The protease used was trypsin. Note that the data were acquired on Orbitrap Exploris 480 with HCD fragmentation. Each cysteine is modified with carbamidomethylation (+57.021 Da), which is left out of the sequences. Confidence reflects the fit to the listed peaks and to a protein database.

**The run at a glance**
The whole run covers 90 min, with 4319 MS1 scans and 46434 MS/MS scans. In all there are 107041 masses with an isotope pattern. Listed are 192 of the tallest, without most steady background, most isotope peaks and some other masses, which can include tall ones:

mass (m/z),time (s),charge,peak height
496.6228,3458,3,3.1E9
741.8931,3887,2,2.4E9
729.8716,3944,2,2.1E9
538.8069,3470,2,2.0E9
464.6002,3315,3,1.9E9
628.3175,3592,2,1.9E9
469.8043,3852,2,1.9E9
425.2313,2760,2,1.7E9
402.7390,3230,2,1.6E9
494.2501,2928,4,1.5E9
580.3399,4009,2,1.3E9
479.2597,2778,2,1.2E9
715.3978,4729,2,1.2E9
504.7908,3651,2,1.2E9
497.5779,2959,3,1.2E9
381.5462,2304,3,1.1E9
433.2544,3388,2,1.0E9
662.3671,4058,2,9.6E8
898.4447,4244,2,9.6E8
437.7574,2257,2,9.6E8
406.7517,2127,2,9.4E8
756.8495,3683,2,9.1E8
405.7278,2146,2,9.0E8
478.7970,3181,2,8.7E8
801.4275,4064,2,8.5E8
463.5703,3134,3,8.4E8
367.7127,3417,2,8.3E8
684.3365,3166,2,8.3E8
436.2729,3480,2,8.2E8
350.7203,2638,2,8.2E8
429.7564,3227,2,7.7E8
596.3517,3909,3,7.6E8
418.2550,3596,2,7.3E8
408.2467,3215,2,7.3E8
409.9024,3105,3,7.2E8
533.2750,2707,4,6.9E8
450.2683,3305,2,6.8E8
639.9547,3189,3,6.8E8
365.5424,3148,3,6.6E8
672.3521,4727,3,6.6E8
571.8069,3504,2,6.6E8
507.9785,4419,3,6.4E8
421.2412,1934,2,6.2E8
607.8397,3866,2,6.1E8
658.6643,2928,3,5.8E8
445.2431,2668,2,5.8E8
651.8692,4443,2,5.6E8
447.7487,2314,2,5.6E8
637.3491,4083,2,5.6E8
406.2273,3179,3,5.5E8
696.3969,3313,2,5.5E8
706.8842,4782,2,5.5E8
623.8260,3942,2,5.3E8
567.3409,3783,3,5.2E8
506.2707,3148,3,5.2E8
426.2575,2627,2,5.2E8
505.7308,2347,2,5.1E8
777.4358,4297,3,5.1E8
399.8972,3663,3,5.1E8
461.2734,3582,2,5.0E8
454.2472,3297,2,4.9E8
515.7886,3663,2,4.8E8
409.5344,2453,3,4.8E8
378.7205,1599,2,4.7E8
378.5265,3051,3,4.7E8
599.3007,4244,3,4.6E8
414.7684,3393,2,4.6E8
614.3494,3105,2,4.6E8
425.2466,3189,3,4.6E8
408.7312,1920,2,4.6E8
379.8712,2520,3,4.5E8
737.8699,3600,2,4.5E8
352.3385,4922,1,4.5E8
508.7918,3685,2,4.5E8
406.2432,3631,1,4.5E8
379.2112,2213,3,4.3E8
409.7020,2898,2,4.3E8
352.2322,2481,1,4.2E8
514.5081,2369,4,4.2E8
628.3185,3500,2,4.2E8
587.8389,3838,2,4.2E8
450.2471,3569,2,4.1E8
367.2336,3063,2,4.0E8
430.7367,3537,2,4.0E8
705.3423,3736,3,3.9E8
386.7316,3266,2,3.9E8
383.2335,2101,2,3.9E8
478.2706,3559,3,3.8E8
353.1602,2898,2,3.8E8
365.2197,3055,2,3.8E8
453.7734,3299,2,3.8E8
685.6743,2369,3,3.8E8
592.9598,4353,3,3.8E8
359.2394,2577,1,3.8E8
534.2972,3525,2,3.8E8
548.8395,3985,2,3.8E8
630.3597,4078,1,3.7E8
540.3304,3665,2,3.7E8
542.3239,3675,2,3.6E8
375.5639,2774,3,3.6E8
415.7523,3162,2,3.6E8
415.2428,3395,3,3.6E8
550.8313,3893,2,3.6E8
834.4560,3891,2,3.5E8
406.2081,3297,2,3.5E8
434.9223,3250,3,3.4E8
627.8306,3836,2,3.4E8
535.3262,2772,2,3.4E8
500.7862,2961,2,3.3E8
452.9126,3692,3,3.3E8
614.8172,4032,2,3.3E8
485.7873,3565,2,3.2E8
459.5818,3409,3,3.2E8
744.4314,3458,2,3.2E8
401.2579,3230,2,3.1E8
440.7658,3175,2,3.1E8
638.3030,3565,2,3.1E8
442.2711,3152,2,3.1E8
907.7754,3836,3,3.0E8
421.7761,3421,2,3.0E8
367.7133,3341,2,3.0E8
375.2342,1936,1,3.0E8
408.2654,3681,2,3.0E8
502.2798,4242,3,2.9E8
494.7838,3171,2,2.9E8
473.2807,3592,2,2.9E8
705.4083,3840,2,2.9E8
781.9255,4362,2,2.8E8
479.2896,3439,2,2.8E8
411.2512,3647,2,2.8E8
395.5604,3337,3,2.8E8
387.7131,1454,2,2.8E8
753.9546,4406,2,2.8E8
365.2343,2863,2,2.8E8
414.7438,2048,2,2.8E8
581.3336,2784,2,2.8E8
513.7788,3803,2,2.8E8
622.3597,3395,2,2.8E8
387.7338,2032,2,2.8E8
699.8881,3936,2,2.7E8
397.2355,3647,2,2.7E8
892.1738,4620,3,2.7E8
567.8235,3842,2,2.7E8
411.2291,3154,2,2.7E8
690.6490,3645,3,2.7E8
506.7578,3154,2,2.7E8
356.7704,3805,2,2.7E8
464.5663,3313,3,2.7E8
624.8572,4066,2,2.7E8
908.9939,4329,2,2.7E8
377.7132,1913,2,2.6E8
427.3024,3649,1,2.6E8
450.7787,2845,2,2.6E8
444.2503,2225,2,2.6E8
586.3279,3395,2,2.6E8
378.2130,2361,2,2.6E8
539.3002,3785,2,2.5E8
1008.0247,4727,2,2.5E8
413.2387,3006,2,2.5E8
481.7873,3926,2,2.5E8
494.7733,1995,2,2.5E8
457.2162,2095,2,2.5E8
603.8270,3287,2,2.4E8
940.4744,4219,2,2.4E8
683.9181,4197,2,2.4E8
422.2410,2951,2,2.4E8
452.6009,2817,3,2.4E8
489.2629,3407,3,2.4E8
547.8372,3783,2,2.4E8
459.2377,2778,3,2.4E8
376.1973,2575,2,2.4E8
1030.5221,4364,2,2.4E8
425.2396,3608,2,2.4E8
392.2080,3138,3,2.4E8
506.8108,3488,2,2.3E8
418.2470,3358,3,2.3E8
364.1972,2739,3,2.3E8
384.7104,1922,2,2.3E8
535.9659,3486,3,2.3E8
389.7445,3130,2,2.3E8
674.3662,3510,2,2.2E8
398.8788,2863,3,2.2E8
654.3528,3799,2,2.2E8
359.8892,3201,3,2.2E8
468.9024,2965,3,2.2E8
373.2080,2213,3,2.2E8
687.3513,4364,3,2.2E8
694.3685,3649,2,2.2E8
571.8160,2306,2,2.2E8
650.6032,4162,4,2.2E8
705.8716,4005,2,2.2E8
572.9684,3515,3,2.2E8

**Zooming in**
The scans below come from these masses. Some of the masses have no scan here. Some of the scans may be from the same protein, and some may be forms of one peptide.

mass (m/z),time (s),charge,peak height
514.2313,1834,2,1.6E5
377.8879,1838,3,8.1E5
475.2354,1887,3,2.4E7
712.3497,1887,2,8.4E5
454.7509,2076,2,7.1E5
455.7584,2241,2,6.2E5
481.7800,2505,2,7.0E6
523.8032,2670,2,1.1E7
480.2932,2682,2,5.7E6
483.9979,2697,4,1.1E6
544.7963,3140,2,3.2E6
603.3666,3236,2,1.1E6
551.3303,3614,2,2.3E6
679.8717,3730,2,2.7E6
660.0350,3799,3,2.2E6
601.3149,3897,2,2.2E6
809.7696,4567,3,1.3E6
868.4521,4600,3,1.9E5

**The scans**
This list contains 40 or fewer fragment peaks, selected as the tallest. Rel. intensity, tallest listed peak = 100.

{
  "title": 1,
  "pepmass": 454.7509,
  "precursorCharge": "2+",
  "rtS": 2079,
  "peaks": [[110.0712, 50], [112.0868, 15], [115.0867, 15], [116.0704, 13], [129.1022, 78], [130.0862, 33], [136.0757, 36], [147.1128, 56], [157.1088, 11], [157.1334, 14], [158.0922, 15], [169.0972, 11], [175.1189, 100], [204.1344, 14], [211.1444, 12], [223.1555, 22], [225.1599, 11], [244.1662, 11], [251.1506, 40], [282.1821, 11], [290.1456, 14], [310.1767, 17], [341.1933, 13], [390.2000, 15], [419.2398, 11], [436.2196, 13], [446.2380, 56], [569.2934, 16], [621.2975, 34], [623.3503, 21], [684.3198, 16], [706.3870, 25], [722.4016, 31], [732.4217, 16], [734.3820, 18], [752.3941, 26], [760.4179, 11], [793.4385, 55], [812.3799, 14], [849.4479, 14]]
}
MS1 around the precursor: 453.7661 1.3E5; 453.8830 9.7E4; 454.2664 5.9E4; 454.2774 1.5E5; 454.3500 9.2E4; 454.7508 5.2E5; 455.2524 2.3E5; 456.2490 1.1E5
Interpreted peaks:
175.1189: y1+
623.3503: y5+
752.3941: y6+
621.2975: b5+
734.3820: b6+
157.1088: y1-H2O+
158.0922: y1-NH3+
706.3870: a6+
446.2380: prec-NH3++
112.0868: imm(R-NH3)
136.0757: imm(Y)
Proposed peptide: REYATIR
P(correct): 99%

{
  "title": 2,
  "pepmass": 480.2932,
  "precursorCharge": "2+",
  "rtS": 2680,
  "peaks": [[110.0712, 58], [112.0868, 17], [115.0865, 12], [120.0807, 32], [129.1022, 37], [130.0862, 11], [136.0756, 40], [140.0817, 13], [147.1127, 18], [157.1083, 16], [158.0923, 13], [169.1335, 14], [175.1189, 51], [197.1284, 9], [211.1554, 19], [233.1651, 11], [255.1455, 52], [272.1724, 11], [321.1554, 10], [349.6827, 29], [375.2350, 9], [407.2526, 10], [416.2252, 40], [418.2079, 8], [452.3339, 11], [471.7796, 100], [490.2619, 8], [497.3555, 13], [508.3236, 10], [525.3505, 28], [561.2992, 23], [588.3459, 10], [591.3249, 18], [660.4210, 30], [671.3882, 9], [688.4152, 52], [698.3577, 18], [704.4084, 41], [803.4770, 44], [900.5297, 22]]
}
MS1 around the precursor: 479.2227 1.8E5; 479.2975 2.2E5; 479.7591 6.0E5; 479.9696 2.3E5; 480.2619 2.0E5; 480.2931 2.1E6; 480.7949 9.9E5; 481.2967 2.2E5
Interpreted peaks:
175.1189: y1+
803.4770: y7+
157.1083: y1-H2O+
158.0923: y1-NH3+
321.1554: y2-NH3+
471.7796: prec-NH3++
112.0868: imm(R-NH3)
136.0756: imm(Y)
Proposed peptide: RLGVPVYR
P(correct): 45%
Other possibilities: RLGVVPYR (prob. 20%)
Two adjacent residues could be the other way round.

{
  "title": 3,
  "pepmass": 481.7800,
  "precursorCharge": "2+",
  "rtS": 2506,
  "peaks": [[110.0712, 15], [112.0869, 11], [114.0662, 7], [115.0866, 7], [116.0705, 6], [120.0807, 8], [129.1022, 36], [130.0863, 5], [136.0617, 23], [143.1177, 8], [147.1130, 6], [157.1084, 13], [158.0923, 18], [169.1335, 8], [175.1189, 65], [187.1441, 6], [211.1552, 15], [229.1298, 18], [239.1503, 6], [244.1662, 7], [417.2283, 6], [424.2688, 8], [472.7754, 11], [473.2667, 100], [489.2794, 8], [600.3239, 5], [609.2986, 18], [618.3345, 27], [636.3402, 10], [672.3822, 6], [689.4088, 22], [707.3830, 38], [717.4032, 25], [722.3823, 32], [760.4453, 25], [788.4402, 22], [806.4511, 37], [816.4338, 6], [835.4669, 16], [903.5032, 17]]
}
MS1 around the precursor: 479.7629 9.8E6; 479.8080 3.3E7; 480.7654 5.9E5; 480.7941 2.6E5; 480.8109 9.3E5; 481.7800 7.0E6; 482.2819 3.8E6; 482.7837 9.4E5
Interpreted peaks:
175.1189: y1+
489.2794: y5+
636.3402: y6+
707.3830: y7+
806.4511: y8+
618.3345: b6+
717.4032: b7+
788.4402: b8+
157.1084: y1-H2O+
158.0923: y1-NH3+
229.1298: y2-NH3+
239.1503: b2-NH3+
600.3239: b6-H2O+
689.4088: a7+
760.4453: a8+
472.7754: prec-H2O++
473.2667: prec-NH3++
112.0869: imm(R-NH3)
120.0807: imm(F)
Proposed peptide: RVAFGSVAR
P(correct): 99%

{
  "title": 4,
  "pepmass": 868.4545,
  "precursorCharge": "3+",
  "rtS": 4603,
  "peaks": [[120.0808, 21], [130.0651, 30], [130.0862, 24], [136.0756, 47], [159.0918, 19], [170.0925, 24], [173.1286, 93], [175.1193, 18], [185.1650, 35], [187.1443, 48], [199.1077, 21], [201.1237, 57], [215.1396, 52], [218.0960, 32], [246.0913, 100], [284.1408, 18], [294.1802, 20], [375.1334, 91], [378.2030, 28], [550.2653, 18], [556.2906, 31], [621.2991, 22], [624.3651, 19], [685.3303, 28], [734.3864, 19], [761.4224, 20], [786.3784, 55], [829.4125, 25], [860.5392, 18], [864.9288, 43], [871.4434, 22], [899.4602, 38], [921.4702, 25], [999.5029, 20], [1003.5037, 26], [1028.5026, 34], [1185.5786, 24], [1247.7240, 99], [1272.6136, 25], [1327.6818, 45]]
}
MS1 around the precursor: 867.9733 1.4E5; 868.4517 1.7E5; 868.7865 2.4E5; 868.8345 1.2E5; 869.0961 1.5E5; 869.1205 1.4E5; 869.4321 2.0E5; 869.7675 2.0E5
Interpreted peaks:
550.2653: y6+
621.2991: y7+
734.3864: y8+
871.4434: y9+
999.5029: y10+
1327.6818: y14+
829.4125: y17++
864.9288: y18++
921.4702: y19++
201.1237: b2+
130.0862: y1-NH3+
173.1286: a2+
246.0913: int GMG
378.2030: int TLY
136.0756: imm(Y)
Proposed peptide: TVSPTLYIACGISGAIQHLAGMGSAK
P(correct): 90%

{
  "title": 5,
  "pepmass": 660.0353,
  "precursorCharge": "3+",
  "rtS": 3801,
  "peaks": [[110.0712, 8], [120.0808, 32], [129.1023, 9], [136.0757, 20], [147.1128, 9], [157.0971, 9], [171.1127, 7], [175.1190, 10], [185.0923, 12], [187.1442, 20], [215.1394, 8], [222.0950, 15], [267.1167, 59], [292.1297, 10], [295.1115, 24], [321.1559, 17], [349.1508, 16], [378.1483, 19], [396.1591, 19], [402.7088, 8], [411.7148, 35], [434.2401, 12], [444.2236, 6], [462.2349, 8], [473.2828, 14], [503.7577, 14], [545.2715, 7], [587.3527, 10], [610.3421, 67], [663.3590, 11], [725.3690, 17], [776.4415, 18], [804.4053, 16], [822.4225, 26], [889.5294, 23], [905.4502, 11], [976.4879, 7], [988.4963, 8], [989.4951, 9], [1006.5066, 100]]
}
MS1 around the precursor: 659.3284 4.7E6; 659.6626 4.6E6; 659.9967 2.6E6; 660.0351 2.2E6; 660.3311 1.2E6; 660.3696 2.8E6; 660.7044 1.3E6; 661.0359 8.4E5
Interpreted peaks:
147.1128: y1+
587.3527: y7+
804.4053: y9+
402.7088: y9++
905.4502: y10+
976.4879: y11+
171.1127: b2+
663.3590: b7+
776.4415: b8+
889.5294: b9+
129.1023: y1-H2O+
444.2236: y10-H2O++
110.0712: imm(H)
Proposed peptide: GLAAHNVLLLATGCGAGALAK
P(correct): 90%

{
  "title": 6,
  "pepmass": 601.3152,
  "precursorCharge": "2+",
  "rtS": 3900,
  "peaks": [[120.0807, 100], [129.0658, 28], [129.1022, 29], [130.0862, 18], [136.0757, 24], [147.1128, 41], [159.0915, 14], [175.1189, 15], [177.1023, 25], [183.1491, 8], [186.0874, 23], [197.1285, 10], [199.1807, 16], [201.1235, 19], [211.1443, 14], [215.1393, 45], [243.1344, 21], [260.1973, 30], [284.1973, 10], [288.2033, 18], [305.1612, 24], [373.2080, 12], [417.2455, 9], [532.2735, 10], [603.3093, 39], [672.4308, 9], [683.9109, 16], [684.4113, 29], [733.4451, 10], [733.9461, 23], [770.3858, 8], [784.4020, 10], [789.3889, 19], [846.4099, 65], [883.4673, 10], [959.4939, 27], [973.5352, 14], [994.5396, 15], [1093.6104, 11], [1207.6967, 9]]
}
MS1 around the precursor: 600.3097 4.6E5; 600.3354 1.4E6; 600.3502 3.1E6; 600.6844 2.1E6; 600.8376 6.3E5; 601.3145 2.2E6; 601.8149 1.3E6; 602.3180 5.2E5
Interpreted peaks:
175.1189: y1+
288.2033: y2+
417.2455: y3+
532.2735: y4+
603.3093: y5+
789.3889: y6+
846.4099: y7+
959.4939: y8+
243.1344: b2+
215.1393: a2+
284.1973: int LLG
159.0915: imm(W)
Proposed peptide: ELLGWADEIR
P(correct): 99%

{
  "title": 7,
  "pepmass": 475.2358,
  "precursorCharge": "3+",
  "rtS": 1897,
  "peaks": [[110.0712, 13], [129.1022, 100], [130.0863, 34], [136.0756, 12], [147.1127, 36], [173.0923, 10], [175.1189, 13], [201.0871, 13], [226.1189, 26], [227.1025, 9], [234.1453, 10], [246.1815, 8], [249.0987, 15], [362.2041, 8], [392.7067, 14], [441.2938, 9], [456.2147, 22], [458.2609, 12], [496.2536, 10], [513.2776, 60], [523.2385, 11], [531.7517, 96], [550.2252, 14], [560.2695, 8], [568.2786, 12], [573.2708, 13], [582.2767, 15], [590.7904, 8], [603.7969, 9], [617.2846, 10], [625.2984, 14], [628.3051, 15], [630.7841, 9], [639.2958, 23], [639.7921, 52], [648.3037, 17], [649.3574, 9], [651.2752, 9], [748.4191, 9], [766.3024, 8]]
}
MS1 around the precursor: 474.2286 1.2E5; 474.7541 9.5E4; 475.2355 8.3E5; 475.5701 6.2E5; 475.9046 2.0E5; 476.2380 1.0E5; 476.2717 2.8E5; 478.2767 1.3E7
Interpreted peaks:
147.1127: y1+
362.2041: y3+
456.2147: y7++
513.2776: b5+
628.3051: b6+
392.7067: b7++
531.7517: b9++
582.2767: b10++
639.2958: b11++
129.1022: y1-H2O+
130.0863: y1-NH3+
173.0923: y3-NH3++
625.2984: y11-H2O++
496.2536: b5-NH3+
523.2385: b9-NH3++
573.2708: b10-H2O++
630.7841: b11-NH3++
550.2252: int DDRY
136.0756: imm(Y)
Proposed peptide: RLAGDDRYDTNK
P(correct): 99%

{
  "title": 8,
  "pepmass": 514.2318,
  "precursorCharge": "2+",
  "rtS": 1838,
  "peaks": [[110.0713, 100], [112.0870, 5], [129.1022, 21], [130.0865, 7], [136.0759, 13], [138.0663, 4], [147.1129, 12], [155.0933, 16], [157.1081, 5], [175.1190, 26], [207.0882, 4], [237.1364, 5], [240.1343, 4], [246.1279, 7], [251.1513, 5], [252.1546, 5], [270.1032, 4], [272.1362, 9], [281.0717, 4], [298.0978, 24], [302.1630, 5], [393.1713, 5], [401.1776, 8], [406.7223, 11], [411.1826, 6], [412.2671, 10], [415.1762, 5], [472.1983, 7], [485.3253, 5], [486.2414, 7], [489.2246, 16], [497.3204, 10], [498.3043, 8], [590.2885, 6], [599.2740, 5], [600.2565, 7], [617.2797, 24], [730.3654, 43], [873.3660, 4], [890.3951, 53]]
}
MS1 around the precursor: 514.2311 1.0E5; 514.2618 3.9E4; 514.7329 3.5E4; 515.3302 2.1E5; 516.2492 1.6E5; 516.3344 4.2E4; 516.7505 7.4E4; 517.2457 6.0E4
Interpreted peaks:
175.1190: y1+
489.2246: y4+
617.2797: y5+
730.3654: y6+
890.3951: y7+
298.0978: b2+
411.1826: b3+
157.1081: y1-H2O+
415.1762: y3-NH3+
472.1983: y4-NH3+
600.2565: y5-NH3+
873.3660: y7-NH3+
393.1713: b3-H2O+
270.1032: a2+
110.0713: imm(H)
112.0870: imm(R-NH3)
Proposed peptide: HCIQGPCR
P(correct): 99%

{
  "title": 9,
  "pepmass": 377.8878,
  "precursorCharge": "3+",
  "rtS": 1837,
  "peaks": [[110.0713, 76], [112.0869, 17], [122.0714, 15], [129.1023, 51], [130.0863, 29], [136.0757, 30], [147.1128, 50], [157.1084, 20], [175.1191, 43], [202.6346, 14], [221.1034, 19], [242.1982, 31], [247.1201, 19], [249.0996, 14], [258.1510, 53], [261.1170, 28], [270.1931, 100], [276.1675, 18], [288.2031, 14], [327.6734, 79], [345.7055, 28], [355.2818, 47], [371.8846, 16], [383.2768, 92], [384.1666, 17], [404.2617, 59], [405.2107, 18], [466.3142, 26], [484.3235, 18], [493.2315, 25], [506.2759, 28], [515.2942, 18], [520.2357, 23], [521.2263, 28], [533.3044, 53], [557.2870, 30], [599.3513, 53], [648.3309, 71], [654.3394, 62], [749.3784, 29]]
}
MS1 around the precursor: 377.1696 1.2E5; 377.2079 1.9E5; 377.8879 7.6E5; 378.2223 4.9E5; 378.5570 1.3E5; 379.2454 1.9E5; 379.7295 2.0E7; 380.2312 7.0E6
Interpreted peaks:
147.1128: y1+
404.2617: y3+
202.6346: y3++
533.3044: y4+
648.3309: y5+
749.3784: y6+
270.1931: b2+
383.2768: b3+
484.3235: b4+
599.3513: b5+
129.1023: y1-H2O+
130.0863: y1-NH3+
515.2942: y4-H2O+
258.1510: y4-H2O++
466.3142: b4-H2O+
242.1982: a2+
355.2818: a3+
371.8846: prec-H2O+++
112.0869: imm(R-NH3)
Proposed peptide: RIITDETRK
P(correct): 99%

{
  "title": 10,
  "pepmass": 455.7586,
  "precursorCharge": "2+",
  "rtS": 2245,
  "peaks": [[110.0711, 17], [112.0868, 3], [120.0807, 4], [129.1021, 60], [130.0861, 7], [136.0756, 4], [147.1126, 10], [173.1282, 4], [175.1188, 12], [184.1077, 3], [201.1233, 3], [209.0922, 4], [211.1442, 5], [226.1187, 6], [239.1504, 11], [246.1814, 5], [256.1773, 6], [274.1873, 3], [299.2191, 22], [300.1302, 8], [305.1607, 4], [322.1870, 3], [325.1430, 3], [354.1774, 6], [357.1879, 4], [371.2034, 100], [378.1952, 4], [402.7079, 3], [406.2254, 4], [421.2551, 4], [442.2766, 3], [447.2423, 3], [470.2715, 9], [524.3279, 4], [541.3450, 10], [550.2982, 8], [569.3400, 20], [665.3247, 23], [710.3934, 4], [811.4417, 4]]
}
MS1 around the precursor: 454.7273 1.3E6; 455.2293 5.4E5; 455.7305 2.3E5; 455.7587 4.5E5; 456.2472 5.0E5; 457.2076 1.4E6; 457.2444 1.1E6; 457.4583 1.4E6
Interpreted peaks:
175.1188: y1+
274.1873: y2+
524.3279: y4+
710.3934: y6+
811.4417: y7+
406.2254: y7++
201.1233: b2+
256.1773: y2-H2O+
173.1282: a2+
447.2423: prec-NH3++
110.0711: imm(H)
112.0868: imm(R-NH3)
Proposed peptide: VTADHLVR
P(correct): 90%

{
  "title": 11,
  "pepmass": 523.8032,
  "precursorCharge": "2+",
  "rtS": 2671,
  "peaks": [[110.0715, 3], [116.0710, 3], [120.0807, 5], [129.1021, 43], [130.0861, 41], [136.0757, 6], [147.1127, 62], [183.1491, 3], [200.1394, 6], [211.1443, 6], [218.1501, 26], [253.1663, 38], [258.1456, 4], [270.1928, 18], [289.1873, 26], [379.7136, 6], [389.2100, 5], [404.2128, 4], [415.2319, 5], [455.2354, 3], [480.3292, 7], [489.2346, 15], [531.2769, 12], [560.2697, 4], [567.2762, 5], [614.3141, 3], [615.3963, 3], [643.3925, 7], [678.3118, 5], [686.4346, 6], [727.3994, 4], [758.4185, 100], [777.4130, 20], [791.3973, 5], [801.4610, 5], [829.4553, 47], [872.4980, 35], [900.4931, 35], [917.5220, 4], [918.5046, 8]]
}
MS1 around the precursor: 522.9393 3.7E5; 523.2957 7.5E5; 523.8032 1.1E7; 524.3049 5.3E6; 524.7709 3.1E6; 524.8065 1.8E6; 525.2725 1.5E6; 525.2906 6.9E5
Interpreted peaks:
147.1127: y1+
218.1501: y2+
289.1873: y3+
404.2128: y4+
567.2762: y5+
777.4130: y7+
389.2100: y7++
270.1928: b2+
480.3292: b4+
643.3925: b5+
758.4185: b6+
379.7136: b6++
829.4553: b7+
415.2319: b7++
900.4931: b8+
129.1021: y1-H2O+
130.0861: y1-NH3+
200.1394: y2-H2O+
253.1663: b2-NH3+
615.3963: a5+
801.4610: a7+
872.4980: a8+
183.1491: int PL-CO
211.1443: int PL
489.2346: int PLYD
560.2697: int PLYDA
136.0757: imm(Y)
Proposed peptide: LRPLYDAAK
P(correct): 99%
Likely also present: SGIIM(ox)PDTAK/2 at m/z 524.77, with b3+ 258.1456, y5+ 531.2769, y6+ 678.3118, y7+ 791.3973

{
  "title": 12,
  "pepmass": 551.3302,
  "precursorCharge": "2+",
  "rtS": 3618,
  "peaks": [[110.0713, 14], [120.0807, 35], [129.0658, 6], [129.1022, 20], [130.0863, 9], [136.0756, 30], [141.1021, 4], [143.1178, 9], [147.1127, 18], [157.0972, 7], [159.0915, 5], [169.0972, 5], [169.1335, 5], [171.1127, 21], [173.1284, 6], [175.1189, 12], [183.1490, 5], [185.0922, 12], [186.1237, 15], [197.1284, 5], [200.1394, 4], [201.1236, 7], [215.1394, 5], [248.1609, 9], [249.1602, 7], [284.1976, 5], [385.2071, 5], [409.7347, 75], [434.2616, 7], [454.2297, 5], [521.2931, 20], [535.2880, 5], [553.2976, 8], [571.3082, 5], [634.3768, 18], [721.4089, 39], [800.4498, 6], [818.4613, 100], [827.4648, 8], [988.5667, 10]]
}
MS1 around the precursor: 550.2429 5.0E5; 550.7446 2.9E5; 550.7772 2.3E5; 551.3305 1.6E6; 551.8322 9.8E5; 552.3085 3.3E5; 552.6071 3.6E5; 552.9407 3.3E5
Interpreted peaks:
147.1127: y1+
248.1609: y2+
434.2616: y4+
521.2931: y5+
634.3768: y6+
721.4089: y7+
818.4613: y8+
409.7347: y8++
988.5667: y10+
171.1127: b2+
284.1976: b3+
129.1022: y1-H2O+
130.0863: y1-NH3+
800.4498: y8-H2O+
143.1178: a2+
157.0972: int PS-CO
173.1284: int SI-CO
185.0922: int PS
201.1236: int SI
385.2071: int PSIS
571.3082: int PSISSV
Proposed peptide: LGLPSISSVTK
P(correct): 99%

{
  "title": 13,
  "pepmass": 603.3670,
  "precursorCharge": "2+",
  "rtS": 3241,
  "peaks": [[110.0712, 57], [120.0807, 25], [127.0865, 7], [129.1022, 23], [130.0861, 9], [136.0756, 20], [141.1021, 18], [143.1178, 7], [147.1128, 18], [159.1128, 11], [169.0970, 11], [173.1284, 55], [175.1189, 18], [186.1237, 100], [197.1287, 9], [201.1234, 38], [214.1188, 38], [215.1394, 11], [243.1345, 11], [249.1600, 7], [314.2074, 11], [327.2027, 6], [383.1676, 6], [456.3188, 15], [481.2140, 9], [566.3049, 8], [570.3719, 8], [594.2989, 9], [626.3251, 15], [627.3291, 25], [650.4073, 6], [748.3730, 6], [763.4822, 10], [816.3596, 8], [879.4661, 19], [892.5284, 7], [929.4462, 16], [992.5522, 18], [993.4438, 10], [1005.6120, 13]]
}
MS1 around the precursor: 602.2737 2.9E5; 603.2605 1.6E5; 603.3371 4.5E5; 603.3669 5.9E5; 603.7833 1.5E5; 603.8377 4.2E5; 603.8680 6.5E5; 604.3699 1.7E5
Interpreted peaks:
147.1128: y1+
456.3188: y4+
763.4822: y7+
892.5284: y8+
1005.6120: y9+
201.1234: b2+
314.2074: b3+
129.1022: y1-H2O+
130.0861: y1-NH3+
173.1284: a2+
110.0712: imm(H)
Proposed peptide: TVLEIGHPVIK
P(correct): 99%

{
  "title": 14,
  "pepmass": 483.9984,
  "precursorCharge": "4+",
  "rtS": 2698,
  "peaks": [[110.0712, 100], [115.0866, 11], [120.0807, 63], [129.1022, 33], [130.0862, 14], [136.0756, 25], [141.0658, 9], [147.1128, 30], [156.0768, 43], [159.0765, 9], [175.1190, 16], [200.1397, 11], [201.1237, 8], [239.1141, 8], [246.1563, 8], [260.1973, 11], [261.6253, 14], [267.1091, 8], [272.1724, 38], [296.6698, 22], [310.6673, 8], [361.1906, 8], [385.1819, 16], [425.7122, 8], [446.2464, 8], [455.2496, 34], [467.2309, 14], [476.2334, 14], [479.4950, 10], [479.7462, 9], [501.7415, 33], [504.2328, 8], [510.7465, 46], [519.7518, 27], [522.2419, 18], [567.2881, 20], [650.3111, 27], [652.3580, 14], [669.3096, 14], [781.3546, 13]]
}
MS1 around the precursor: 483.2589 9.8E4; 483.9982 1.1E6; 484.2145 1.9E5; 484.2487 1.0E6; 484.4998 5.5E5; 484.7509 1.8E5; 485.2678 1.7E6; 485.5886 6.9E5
Interpreted peaks:
156.0768: y1+
385.1819: y3+
522.2419: y4+
261.6253: y4++
669.3096: y5+
310.6673: b6++
361.1906: b7++
425.7122: b8++
476.2334: b9++
519.7518: b10++
267.1091: y2-NH3+
504.2328: y4-H2O+
467.2309: b9-H2O++
510.7465: b10-H2O++
567.2881: b11-H2O++
479.4950: prec-H2O++++
201.1237: int SI
239.1141: int TH
110.0712: imm(H)
120.0807: imm(F)
479.7462: prec-H2O++++ M+1
Proposed peptide: GRPATHTETSILFHTQH
P(correct): 99%

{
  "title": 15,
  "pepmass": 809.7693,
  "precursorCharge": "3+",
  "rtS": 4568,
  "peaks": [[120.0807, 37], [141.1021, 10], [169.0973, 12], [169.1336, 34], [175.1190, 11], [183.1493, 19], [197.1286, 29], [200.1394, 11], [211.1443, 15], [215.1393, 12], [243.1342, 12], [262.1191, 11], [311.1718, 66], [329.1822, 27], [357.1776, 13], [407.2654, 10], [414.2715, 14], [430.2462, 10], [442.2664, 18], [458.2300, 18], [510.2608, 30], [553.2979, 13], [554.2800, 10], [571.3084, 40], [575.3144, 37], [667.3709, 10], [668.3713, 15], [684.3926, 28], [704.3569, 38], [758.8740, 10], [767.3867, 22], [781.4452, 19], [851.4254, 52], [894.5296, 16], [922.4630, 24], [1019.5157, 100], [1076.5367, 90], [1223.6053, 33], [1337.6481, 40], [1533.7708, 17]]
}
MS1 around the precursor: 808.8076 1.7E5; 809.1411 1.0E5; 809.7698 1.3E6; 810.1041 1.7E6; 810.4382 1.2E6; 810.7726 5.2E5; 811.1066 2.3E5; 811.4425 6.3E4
Interpreted peaks:
175.1190: y1+
575.3144: y5+
704.3569: y6+
851.4254: y7+
922.4630: y8+
1019.5157: y9+
510.2608: y9++
1076.5367: y10+
1223.6053: y11+
1337.6481: y12+
1533.7708: y14+
767.3867: y14++
215.1393: b2+
329.1822: b3+
442.2664: b4+
571.3084: b5+
684.3926: b6+
781.4452: b7+
894.5296: b8+
758.8740: y14-NH3++
197.1286: b2-H2O+
311.1718: b3-H2O+
553.2979: b5-H2O+
554.2800: b5-NH3+
667.3709: b6-NH3+
414.2715: a4+
141.1021: int PA-CO
169.0973: int PA
183.1493: int IP-CO
211.1443: int IP
243.1342: int IE
262.1191: int NF
357.1776: int NIE
407.2654: int PIPV
120.0807: imm(F)
Proposed peptide: LTNIEIPIPVNFGPAFEGETIR
P(correct): 99%

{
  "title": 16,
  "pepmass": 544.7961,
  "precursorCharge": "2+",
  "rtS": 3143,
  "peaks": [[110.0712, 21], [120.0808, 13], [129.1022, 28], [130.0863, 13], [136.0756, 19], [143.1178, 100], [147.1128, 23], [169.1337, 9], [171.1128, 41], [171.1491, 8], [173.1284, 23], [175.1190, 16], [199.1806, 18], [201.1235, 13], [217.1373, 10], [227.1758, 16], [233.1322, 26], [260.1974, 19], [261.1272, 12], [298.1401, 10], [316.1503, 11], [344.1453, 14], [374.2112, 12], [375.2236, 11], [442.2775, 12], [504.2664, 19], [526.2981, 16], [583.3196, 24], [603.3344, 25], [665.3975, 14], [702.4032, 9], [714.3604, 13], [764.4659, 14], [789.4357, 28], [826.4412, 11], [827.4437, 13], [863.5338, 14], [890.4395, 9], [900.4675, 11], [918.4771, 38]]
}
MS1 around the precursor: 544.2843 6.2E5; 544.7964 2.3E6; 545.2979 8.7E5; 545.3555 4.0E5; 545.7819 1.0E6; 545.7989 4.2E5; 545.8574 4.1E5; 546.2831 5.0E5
Interpreted peaks:
147.1128: y1+
260.1974: y2+
375.2236: y3+
504.2664: y4+
603.3344: y5+
702.4032: y6+
789.4357: y7+
918.4771: y8+
171.1128: b2+
714.3604: b7+
129.1022: y1-H2O+
130.0863: y1-NH3+
900.4675: y8-H2O+
143.1178: a2+
298.1401: int VES-H2O
316.1503: int VES
344.1453: int VED
Proposed peptide: AVESVVEDIK
P(correct): 99%

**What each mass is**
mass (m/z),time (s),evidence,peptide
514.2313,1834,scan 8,HCIQGPCR
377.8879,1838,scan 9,RIITDETRK
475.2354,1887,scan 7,RLAGDDRYDTNK
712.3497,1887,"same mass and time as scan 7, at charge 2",RLAGDDRYDTNK
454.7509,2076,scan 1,REYATIR
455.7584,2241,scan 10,VTADHLVR
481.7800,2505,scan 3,RVAFGSVAR
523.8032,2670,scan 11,LRPLYDAAK
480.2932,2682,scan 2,RLGVPVYR (only a guess)
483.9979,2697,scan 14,GRPATHTETSILFHTQH
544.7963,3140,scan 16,AVESVVEDIK
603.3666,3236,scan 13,TVLEIGHPVIK
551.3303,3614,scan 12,LGLPSISSVTK
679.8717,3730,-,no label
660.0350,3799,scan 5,GLAAHNVLLLATGCGAGALAK
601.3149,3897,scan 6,ELLGWADEIR
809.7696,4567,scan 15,LTNIEIPIPVNFGPAFEGETIR
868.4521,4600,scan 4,TVSPTLYIACGISGAIQHLAGMGSAK